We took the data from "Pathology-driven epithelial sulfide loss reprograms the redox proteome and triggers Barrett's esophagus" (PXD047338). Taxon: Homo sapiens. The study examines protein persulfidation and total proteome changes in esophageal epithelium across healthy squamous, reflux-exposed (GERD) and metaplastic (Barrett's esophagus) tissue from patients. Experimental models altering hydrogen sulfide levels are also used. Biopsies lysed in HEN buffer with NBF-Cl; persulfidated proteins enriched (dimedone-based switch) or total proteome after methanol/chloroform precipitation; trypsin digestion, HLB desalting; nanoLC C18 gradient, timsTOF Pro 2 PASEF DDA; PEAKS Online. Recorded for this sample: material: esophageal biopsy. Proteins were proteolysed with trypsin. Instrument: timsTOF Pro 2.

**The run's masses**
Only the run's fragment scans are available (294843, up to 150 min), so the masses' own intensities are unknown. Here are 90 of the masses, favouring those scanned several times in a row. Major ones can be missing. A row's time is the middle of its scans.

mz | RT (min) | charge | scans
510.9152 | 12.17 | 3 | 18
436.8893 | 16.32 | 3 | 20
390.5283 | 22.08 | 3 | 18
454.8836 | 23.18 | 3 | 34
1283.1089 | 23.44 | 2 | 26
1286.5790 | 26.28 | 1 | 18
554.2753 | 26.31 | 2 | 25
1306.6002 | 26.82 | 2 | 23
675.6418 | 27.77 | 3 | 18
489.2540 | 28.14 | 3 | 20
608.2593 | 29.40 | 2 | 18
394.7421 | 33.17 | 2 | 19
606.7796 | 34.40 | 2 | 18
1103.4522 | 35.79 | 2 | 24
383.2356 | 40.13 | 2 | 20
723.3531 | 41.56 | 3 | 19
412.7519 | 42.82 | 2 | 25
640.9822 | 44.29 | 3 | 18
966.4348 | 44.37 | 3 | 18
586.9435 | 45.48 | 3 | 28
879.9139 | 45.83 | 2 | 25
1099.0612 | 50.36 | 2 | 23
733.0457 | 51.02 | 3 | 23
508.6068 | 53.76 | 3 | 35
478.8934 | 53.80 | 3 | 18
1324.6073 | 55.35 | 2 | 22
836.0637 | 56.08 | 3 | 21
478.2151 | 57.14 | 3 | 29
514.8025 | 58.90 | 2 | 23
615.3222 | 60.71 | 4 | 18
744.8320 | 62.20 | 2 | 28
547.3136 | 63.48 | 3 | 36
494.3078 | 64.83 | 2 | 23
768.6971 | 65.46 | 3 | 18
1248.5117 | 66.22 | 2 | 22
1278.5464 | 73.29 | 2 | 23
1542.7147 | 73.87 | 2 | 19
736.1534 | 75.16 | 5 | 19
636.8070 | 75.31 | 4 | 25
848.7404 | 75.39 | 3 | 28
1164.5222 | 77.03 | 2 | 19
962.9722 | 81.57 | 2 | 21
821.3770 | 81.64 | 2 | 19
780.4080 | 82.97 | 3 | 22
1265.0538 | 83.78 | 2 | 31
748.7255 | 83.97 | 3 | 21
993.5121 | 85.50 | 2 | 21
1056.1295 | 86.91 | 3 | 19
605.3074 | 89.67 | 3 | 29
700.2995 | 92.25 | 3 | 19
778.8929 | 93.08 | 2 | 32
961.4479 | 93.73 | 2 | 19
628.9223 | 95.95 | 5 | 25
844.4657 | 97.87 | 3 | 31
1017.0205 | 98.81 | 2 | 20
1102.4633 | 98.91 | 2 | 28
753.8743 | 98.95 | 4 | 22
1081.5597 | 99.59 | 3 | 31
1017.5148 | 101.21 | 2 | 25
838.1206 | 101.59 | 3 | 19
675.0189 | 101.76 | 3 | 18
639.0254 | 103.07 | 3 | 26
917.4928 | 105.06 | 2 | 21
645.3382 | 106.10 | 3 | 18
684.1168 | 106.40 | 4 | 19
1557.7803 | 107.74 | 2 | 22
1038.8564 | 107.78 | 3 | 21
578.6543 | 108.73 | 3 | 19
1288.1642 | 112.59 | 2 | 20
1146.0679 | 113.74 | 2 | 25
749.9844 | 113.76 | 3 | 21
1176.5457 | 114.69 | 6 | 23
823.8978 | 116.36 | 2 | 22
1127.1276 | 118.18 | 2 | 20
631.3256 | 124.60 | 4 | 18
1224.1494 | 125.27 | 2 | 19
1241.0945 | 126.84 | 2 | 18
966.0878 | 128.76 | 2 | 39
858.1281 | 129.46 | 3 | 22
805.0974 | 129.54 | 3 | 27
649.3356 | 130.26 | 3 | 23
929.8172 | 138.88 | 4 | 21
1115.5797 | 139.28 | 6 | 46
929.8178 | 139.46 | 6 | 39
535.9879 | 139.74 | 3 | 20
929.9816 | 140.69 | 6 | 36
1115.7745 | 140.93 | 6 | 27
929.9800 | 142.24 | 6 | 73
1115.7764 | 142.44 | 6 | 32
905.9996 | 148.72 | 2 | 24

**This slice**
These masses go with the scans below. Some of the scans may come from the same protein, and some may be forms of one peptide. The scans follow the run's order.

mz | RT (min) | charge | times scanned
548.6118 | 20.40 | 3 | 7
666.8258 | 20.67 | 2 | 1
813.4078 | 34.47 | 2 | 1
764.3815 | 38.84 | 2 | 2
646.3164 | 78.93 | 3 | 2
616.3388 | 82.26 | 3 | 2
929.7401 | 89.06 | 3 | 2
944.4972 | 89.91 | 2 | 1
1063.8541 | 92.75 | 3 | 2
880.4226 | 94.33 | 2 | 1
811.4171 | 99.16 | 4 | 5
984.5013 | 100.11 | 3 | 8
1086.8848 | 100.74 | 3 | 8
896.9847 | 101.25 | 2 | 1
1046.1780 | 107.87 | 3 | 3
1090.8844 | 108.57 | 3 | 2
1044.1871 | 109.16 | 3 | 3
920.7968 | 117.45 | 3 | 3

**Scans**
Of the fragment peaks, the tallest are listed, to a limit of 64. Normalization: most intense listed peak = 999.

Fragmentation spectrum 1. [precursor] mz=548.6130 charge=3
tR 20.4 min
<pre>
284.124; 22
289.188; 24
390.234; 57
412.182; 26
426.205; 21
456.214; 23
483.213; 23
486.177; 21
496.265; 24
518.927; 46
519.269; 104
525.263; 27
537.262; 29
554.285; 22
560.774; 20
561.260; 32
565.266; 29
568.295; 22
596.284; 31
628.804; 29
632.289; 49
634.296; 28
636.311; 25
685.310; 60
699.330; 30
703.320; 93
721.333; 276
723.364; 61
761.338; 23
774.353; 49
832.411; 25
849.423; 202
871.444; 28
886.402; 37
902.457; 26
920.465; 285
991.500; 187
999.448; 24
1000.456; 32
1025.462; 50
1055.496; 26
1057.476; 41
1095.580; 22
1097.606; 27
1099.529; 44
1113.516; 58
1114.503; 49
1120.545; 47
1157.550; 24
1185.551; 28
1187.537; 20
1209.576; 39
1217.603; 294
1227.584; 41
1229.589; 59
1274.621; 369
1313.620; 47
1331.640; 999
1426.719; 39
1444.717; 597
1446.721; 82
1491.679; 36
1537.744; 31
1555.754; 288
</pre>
Interpretation: AQLGGPEAAKSDETAAK [0.99]
Peak identities:
internal GPE	284.124
y3	289.188
y4	390.234
y5	519.269
y11 2+	560.774
y13-H2O 2+	628.804
y6	634.296
y7-H2O	703.320
y7	721.333
y8-NH3	832.411
y8	849.423
y9-H2O	902.457
y9	920.465
y10	991.500
y11	1120.545
y12	1217.603
y13	1274.621
y14-H2O	1313.620
y14	1331.640
y15-H2O	1426.719
y15	1444.717
y16-NH3	1555.754

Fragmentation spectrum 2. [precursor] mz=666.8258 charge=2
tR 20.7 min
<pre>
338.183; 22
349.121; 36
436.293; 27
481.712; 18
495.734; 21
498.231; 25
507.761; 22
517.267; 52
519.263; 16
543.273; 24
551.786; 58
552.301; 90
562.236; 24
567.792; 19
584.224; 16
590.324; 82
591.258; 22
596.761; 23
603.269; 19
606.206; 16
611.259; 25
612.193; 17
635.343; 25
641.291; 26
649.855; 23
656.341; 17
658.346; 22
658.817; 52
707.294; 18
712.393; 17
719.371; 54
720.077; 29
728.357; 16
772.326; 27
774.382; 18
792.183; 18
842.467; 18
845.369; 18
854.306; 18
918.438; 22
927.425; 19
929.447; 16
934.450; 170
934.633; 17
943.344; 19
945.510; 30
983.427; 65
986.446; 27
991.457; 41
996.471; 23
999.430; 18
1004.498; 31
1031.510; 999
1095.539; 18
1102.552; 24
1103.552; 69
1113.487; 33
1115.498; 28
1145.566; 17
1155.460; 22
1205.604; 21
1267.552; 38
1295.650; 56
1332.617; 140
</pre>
Interpretation: ETAPGGTESQSLR [0.90]
Peak identities:
y11-NH3 2+	543.273
y11 2+	551.786
y5	590.324
y6	719.371
y9	934.450
y10	1031.510
y11	1102.552

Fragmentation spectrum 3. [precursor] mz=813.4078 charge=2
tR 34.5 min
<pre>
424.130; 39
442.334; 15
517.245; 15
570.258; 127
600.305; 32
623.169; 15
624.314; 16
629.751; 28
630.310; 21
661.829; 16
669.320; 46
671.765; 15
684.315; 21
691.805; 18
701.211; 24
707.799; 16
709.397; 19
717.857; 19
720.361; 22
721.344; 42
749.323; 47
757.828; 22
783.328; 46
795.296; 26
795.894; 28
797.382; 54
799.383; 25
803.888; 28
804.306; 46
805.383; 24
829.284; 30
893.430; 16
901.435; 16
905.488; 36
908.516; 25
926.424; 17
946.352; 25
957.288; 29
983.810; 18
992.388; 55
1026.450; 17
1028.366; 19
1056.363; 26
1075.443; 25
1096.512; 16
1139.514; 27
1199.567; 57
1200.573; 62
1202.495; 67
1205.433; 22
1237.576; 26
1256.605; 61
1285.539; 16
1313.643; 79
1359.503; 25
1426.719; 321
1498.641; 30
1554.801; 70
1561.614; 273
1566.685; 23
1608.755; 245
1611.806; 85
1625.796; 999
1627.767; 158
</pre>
Interpretation: AQLGGPE(-18.01)AAKSDETAAK [0.25]
Peak identities:
y12 2+	600.305
b14 2+	669.320
y7	721.344
b10	905.488
y12	1199.567
y12 isotope	1200.573
y13	1256.605
y14	1313.643
y15	1426.719
y16	1554.801

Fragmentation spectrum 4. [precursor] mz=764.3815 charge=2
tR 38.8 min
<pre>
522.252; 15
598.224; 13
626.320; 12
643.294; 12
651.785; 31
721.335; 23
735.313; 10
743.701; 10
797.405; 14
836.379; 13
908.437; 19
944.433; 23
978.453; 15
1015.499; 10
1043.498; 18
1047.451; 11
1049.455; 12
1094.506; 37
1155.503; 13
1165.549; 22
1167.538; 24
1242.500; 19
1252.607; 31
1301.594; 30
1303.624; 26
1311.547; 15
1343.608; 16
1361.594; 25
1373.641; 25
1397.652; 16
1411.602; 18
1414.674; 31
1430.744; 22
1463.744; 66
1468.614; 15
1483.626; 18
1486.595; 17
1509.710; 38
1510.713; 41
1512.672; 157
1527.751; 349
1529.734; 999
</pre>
Interpretation: ILEEVM(+15.99)EKETYK [0.90]
Peak identities:
y8 2+	522.252
y6	797.405
y7	944.433
y8	1043.498
y9-NH3	1155.503
y10	1301.594
y11-NH3	1397.652
y11	1414.674
parent	1527.751

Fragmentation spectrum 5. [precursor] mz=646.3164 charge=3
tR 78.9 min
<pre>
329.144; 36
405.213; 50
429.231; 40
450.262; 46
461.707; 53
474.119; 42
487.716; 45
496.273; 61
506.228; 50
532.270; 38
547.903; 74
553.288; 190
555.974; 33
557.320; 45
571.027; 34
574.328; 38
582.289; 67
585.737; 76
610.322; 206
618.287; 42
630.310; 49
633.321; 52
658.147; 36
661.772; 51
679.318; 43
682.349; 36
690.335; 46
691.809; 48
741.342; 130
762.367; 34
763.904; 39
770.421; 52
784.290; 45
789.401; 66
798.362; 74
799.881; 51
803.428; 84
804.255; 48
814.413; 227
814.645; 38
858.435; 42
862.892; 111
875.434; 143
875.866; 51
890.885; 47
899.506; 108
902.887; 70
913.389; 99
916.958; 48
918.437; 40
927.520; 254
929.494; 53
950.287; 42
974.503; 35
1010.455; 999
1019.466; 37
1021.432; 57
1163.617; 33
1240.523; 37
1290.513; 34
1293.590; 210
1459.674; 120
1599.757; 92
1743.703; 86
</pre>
Interpretation: REPLNFGIPDGSTGFSSR [0.90]
Peak identities:
b5	610.322
y7	741.342
y8	798.362
b7	814.413
y9	913.389

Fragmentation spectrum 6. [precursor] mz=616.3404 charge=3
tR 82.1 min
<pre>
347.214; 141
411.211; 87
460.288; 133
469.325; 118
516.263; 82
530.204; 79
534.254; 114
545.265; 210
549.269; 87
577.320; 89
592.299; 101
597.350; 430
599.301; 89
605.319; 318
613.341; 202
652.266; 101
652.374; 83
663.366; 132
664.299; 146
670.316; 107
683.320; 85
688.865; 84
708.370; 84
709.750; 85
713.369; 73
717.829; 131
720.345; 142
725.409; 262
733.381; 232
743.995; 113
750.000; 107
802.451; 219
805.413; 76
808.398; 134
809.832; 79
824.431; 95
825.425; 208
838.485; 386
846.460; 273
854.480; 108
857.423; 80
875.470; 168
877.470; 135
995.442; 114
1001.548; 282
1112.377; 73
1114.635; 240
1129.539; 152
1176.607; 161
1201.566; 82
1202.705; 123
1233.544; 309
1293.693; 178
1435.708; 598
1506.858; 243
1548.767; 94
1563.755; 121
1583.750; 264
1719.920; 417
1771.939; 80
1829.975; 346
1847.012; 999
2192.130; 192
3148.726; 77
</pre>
Interpretation: KDVYVQLYLQHLTAR [0.99]
Peak identities:
y4	460.288
y5	597.350
b5	605.319
y10-NH3 2+	613.341
y6-NH3	708.370
y6	725.409
b6	733.381
y13 2+	802.451
y7	838.485
b7	846.460
y8	1001.548
y9	1114.635
parent	1847.012

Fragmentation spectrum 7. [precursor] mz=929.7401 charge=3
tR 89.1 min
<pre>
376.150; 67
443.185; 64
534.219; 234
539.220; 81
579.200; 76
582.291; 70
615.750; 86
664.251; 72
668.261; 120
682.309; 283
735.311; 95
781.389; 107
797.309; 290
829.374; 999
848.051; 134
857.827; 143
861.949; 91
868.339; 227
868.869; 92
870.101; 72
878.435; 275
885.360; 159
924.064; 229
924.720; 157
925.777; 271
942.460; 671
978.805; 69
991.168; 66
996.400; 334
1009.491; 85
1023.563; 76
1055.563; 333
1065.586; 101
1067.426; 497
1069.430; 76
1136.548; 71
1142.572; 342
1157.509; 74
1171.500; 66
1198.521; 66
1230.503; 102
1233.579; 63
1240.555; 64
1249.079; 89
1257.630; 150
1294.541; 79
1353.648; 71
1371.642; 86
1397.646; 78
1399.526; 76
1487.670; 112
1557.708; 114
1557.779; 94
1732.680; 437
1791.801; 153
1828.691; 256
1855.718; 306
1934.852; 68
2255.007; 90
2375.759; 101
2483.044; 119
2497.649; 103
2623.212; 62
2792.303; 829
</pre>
Interpretation: M(+15.99)VEYEEAQAYADDNSLLFM(+15.99)ETSAK [0.99]
Peak identities:
b3	376.150
b4	539.220
b5	668.261
y6	682.309
b6	797.309
y7	829.374
b7	868.339
parent-NH3 3+	924.064
y8	942.460
b8	996.400
y9	1055.563
b9	1067.426
y10	1142.572
b10	1230.503
y12-H2O	1353.648
y12	1371.642
b12-NH3	1399.526
y14	1557.708
b15	1732.680
y16	1791.801
b16-NH3	1828.691
b21	2483.044

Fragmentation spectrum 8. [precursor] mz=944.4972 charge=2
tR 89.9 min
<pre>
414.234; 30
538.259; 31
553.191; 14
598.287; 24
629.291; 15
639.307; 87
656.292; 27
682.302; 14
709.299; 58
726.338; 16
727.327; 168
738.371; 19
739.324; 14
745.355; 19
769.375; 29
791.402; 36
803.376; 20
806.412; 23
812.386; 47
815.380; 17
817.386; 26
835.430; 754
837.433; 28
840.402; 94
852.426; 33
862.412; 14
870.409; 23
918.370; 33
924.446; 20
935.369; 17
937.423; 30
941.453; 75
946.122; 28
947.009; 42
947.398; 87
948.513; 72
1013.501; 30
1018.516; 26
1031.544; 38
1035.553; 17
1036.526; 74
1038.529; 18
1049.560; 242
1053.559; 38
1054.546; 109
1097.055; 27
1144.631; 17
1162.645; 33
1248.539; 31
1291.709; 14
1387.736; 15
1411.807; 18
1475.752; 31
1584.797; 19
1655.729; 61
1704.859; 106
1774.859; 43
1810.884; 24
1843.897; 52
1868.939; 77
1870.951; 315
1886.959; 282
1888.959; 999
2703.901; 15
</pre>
Interpretation: LATQSNE(-18.01)ITIPVTFESR [0.75]; or LATQS(-18.01)NEITIPVTFESR [0.05]
Too few site-determining ions to place the modification firmly.
Peak identities for the leading candidate:
b4	414.234
y4	538.259
b6-NH3	598.287
y5	639.307
b7	726.338
y6	738.371
y7	835.430
y15 2+	852.426
y8	948.513
y9-H2O	1031.544
b10-H2O	1035.553
b10-NH3	1036.526
y9	1049.560
b10	1053.559
y10-H2O	1144.631
y10	1162.645
y12	1387.736
y14-H2O	1584.797

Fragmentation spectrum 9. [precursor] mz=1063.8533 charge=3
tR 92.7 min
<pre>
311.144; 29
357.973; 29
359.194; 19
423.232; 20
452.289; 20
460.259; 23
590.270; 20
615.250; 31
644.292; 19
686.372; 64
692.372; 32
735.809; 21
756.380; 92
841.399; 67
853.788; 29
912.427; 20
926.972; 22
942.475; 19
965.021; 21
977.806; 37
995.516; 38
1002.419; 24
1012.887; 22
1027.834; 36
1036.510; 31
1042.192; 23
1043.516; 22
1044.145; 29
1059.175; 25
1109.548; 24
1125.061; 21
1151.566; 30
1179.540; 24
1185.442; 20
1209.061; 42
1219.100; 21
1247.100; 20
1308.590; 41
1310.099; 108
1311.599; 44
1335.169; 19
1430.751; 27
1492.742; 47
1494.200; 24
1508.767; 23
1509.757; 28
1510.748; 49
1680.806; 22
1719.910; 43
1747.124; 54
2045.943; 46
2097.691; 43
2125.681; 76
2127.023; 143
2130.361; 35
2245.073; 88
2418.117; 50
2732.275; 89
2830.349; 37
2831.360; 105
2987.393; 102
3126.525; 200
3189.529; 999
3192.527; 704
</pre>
Interpretation: TTGVVLDSGDGVTHAVPIYEGFAM(+15.99)PHSIM(+15.99)R [0.90]
Peak identities:
b4	359.194
b7	686.372
y6	756.380
y18-NH3 2+	1036.510
y22 2+	1209.061
y24 2+	1310.099
y28 2+	1494.200
b16	1509.757
b16 isotope	1510.748
y14	1680.806
b18	1719.910
y20	2245.073
y25	2732.275
y26	2831.360
y28	2987.393
parent	3189.529

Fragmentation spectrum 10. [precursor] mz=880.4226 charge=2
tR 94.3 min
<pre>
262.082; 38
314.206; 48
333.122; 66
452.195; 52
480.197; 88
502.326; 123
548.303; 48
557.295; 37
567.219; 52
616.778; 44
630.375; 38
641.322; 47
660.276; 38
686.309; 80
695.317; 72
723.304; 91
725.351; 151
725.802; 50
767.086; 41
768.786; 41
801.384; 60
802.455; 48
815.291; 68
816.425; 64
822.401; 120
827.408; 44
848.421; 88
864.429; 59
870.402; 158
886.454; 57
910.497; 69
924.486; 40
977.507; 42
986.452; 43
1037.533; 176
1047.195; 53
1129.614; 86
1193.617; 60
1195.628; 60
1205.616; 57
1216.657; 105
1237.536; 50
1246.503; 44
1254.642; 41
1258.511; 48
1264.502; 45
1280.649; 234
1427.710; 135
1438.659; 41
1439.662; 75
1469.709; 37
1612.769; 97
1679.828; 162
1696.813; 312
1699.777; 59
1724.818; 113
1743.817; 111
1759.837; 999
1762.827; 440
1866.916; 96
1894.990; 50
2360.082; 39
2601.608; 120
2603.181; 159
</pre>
Interpretation: M(+15.99)NAFSGVMM(+31.99)LQLLEK [0.55]; or M(+15.99)NAFSGVM(+31.99)MLQLLEK [0.35]
Too few site-determining ions to place the modification firmly.
Peak identities for the leading candidate:
b2	262.082
b3	333.122
a4	452.195
b4	480.197
y4	502.326
b5	567.219
y5	630.375
a7	695.317
b7	723.304
parent-CH4SO 2+	848.421
y8	1037.533
y10	1193.617
b11	1258.511
y11	1280.649
y12	1427.710
y14	1612.769
parent	1759.837

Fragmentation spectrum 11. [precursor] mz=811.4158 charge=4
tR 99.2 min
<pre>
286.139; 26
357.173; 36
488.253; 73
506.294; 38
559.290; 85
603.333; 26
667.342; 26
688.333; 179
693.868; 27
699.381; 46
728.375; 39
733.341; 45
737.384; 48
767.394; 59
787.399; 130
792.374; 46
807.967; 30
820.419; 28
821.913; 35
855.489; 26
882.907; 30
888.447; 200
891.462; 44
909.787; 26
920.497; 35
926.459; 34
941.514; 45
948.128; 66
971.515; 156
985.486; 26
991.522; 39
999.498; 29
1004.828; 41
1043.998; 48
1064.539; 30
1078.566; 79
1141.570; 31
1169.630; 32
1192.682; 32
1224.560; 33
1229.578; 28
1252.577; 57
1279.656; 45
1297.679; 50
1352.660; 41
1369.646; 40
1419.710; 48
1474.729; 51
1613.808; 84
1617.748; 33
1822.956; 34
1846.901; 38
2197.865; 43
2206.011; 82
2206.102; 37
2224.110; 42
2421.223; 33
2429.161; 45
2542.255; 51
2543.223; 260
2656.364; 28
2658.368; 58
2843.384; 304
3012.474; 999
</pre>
Interpretation: KYTLPPGVDPTQVSSSLSPEGTLTVEAPM(+15.99)PK [0.90]
Peak identities:
y4	488.253
b4	506.294
y5	559.290
y6	688.333
y7	787.399
b16-H2O 2+	820.419
y8	888.447
b9	971.515
b11	1169.630
b12-H2O	1279.656
b12	1297.679
y18	1846.901
b22-H2O	2224.110
y25	2543.223

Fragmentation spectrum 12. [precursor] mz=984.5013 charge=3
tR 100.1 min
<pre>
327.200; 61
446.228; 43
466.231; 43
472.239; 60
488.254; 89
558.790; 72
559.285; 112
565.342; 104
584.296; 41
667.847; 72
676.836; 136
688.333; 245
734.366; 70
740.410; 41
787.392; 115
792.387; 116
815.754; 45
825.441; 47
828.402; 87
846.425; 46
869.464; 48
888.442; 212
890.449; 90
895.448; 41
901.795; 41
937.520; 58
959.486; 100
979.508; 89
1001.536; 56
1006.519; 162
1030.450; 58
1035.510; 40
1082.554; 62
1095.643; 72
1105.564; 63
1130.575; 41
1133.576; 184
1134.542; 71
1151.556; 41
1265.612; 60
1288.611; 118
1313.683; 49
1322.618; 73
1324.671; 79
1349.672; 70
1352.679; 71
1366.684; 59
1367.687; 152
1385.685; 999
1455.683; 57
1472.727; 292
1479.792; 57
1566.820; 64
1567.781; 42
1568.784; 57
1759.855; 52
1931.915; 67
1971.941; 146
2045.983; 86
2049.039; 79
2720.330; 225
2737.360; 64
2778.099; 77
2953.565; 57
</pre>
Relative to scan 11, this peptide measures about 291.15 Da lighter. The peaks in common include scan 11's y4, y5, y6, y7 and y8. Moved by the same mass: that scan's b12 to 1006.519 (b10 here).
Interpretation: TLPPGVDPTQVSSSLSPEGTLTVEAPM(+15.99)PK [0.80]
Peak identities:
y3-CH4SO	327.200
internal PPGVD	466.231
y4	488.254
y5	559.285
b6	565.342
y6	688.333
y7	787.392
y16-NH3 2+	828.402
y8	888.442
y9	1001.536
b10	1006.519
b14-NH3	1349.672
b14	1366.684
y13-H2O	1367.687
y13	1385.685
y14-NH3	1455.683
y14	1472.727
b15	1479.792
b16	1566.820
y15-H2O	1567.781
y15-NH3	1568.784
y17	1759.855
y27-NH3	2720.330
y27	2737.360

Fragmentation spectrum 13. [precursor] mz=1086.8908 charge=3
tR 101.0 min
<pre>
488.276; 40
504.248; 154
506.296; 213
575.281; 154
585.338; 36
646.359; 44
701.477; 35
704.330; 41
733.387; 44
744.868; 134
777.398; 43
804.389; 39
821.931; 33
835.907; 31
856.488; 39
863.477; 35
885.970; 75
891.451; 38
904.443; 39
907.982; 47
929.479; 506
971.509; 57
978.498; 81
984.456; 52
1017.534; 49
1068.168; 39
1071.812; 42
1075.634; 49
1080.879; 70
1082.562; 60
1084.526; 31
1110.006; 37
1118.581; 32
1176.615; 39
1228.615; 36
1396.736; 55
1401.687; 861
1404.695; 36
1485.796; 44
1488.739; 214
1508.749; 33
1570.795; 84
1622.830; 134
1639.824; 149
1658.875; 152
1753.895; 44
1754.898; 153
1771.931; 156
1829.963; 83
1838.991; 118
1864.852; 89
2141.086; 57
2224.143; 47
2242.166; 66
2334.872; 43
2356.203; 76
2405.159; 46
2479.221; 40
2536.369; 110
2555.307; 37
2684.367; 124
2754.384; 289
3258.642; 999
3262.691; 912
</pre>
Interpretation: KYTLPPGVDPTQVSSSLSPEGTLTVEAPM(+31.99)PK [0.35]
Peak identities:
y4	504.248
b4	506.296
y5	575.281
b5-H2O	585.338
y6	704.330
b14-H2O 2+	733.387
y14 2+	744.868
b15-NH3 2+	777.398
y16-H2O 2+	835.907
b8	856.488
b17 2+	885.970
y8	904.443
b18 2+	929.479
b9	971.509
y9	1017.534
parent-H2O 3+	1080.879
y10	1118.581
b24 2+	1228.615
b13	1396.736
y13	1401.687
y14	1488.739
b15	1570.795
b16-H2O	1639.824
b17-NH3	1753.895
b21	2141.086
b22-H2O	2224.143
b22	2242.166
b25	2555.307
b26	2684.367
parent	3258.642

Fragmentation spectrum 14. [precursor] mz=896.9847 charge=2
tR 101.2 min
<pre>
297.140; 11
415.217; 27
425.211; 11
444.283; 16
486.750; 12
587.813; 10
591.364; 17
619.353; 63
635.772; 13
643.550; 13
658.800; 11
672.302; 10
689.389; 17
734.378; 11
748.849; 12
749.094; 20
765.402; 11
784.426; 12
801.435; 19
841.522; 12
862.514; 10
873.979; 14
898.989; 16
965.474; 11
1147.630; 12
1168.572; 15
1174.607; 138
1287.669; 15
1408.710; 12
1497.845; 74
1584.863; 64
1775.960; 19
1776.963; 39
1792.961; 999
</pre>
Interpretation: HASPILPITEFSDIPR [0.90]
Peak identities:
y10 2+	587.813
a6	591.364
b6	619.353
y6	734.378
y14-NH3 2+	784.426
y10	1174.607
y11	1287.669
b13	1408.710
y13	1497.845
y14	1584.863
parent	1792.961

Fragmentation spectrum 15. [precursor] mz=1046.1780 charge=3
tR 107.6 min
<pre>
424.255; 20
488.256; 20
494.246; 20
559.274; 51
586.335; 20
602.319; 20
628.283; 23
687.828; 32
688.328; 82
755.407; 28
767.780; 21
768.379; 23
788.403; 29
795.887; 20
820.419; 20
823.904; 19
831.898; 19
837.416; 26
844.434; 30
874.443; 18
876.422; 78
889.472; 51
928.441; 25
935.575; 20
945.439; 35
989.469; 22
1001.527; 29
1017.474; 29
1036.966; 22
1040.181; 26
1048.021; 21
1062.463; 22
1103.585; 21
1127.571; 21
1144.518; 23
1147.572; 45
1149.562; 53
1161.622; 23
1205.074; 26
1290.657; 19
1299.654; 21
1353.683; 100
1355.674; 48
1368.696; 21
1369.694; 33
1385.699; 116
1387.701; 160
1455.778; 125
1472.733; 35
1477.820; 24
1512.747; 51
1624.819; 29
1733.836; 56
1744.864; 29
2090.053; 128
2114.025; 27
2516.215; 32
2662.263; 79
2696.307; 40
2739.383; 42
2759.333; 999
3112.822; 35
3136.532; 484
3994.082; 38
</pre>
Interpretation: YTLPPGVDPTQVSSSLSPEGTLTVEAPM(+15.99)PK with a sodium ion in place of a proton (+21.982 Da) (unlocalised) [0.35]
Peak identities:
y4-CH4SO	424.255
y4	488.256
y6	688.328
y9	1001.527
parent-H2O 3+	1040.181
y22-H2O 2+	1127.571
y23 2+	1205.074
b12	1290.657
y13-NH3	1368.696
y13-NH3 isotope	1369.694
y13	1385.699
y14	1472.733
b17-H2O	1733.836
y26	2662.263
y27	2759.333
parent	3136.532

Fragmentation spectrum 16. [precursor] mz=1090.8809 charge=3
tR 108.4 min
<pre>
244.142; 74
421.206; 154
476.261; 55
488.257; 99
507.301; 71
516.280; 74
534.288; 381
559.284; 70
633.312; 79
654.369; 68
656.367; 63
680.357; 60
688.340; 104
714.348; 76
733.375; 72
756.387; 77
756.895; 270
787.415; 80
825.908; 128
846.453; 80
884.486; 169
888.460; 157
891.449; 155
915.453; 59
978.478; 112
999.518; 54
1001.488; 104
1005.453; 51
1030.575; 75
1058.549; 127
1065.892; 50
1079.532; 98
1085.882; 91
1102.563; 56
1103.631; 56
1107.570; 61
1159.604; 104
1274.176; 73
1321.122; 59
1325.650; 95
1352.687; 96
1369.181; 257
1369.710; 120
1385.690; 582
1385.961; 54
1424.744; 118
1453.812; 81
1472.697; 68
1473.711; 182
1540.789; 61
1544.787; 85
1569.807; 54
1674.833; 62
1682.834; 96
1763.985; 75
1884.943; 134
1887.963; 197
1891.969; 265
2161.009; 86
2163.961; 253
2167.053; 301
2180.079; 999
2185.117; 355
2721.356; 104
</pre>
Compared with scan 11, this peptide measures about 27.99 Da heavier. Shared peaks include scan 11's y4, y5, y6, y7 and y8. Moved by the same mass: scan 11's b4 to 534.288, b9 to 999.518, b12 to 1325.650.
Interpretation: K(+27.99)YTLPPGVDPTQVSSSLSPEGTLTVEAPM(+15.99)PK [0.80]; or (+27.99)-KYTLPPGVDPTQVSSSLSPEGTLTVEAPM(+15.99)PK [0.05]
Too few site-determining ions to place the modification firmly.
Peak identities for the leading candidate:
b3	421.206
y4	488.257
b4-H2O	516.280
b4	534.288
y5	559.284
y6	688.340
b14 2+	756.387
y7	787.415
b8	884.486
y8	888.460
b17-NH3 2+	891.449
y18-NH3 2+	915.453
b9	999.518
b10-NH3	1079.532
y10	1102.563
y11	1159.604
b12	1325.650
y27 2+	1369.181
y13	1385.690
b13	1424.744

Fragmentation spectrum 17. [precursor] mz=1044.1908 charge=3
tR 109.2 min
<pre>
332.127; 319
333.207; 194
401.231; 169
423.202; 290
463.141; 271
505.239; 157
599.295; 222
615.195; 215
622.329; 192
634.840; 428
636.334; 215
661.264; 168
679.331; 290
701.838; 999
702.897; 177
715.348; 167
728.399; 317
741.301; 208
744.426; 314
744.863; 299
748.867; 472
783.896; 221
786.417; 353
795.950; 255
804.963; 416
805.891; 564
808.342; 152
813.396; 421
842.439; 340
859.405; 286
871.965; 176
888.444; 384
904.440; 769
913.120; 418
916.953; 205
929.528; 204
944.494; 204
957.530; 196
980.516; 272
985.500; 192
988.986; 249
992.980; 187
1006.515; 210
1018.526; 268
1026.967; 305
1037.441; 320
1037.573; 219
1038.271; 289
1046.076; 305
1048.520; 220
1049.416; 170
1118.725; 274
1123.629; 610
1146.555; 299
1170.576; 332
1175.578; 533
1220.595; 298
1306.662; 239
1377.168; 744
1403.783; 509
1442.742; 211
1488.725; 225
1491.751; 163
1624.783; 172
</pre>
Interpretation: unidentified

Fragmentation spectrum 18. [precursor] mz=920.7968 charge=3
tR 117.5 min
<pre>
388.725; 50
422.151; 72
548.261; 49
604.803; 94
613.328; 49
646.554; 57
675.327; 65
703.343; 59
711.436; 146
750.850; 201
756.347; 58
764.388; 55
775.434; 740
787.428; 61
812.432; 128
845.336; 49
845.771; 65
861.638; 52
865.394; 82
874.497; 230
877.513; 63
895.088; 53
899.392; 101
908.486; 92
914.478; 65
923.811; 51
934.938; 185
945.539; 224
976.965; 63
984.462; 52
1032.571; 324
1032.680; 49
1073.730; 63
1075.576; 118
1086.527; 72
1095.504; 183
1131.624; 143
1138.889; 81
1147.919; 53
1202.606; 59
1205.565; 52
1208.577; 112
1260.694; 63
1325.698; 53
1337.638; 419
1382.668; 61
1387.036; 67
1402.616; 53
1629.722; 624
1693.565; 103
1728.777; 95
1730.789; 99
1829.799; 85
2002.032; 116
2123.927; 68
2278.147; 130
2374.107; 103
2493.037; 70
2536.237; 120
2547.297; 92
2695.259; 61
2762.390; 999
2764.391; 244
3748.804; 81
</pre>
Interpretation: VDIDDHTDLAIEYEVSAVPTVLAM(+15.99)K [0.90]
Peak identities:
b10 2+	548.261
b11 2+	604.803
y7-CH4SO	711.436
b13 2+	750.850
y7	775.434
y8	874.497
b17-H2O 2+	934.938
y9	945.539
b18-H2O 2+	984.462
y10	1032.571
b10	1095.504
y11	1131.624
b11	1208.577
y12	1260.694
b12	1337.638
b14	1629.722
b15	1728.777

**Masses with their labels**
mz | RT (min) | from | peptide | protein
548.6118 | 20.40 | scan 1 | AQLGGPEAAKSDETAAK | HSPB1
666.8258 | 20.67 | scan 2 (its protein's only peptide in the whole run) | ETAPGGTESQSLR | ARHGAP18 (rests on one peptide)
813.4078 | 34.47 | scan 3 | AQLGGPE(-18.01)AAKSDETAAK (only a guess) | HSPB1, if the peptide is right
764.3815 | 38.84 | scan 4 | ILEEVM(+15.99)EKETYK | LNPK
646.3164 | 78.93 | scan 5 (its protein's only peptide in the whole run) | REPLNFGIPDGSTGFSSR | EBAG9 (rests on one peptide)
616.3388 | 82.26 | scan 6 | KDVYVQLYLQHLTAR | TMPO
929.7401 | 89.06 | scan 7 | M(+15.99)VEYEEAQAYADDNSLLFM(+15.99)ETSAK | RAB5B
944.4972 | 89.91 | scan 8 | LATQSNE(-18.01)ITIPVTFESR (site uncertain) | HSPB1
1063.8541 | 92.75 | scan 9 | TTGVVLDSGDGVTHAVPIYEGFAM(+15.99)PHSIM(+15.99)R | ACTR1A (or a close relative)
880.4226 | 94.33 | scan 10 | M(+15.99)NAFSGVMM(+31.99)LQLLEK (site uncertain) | ECHDC1
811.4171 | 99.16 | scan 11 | KYTLPPGVDPTQVSSSLSPEGTLTVEAPM(+15.99)PK | HSPB1
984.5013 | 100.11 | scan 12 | TLPPGVDPTQVSSSLSPEGTLTVEAPM(+15.99)PK (uncertain) | HSPB1, if the peptide is right
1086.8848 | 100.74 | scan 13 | KYTLPPGVDPTQVSSSLSPEGTLTVEAPM(+31.99)PK (only a guess) | HSPB1, if the peptide is right
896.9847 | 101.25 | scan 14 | HASPILPITEFSDIPR | TMPO
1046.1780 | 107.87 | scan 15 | YTLPPGVDPTQVSSSLSPEGTLTVEAPM(+15.99)PK with a sodium ion in place of a proton (+21.982 Da); the site is not settled (only a guess) | HSPB1, if the peptide is right
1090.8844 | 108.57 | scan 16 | K(+27.99)YTLPPGVDPTQVSSSLSPEGTLTVEAPM(+15.99)PK (site uncertain) | HSPB1
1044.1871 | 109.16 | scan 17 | unlabelled | -
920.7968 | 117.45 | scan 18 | VDIDDHTDLAIEYEVSAVPTVLAM(+15.99)K | TXN2

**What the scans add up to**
- Scans 1, 8, 11 and 16: 3 peptides of Heat shock protein beta-1 (HSPB1, P04792). These scans cover residues 141-205 of its 205 residues. Scans 3, 12, 13 and 15 may belong here too.
- Scans 6 and 14: 2 peptides of Lamina-associated polypeptide 2, isoforms beta/gamma (TMPO, P42167). These scans cover residues 34-48 and 304-319 of its 454 residues.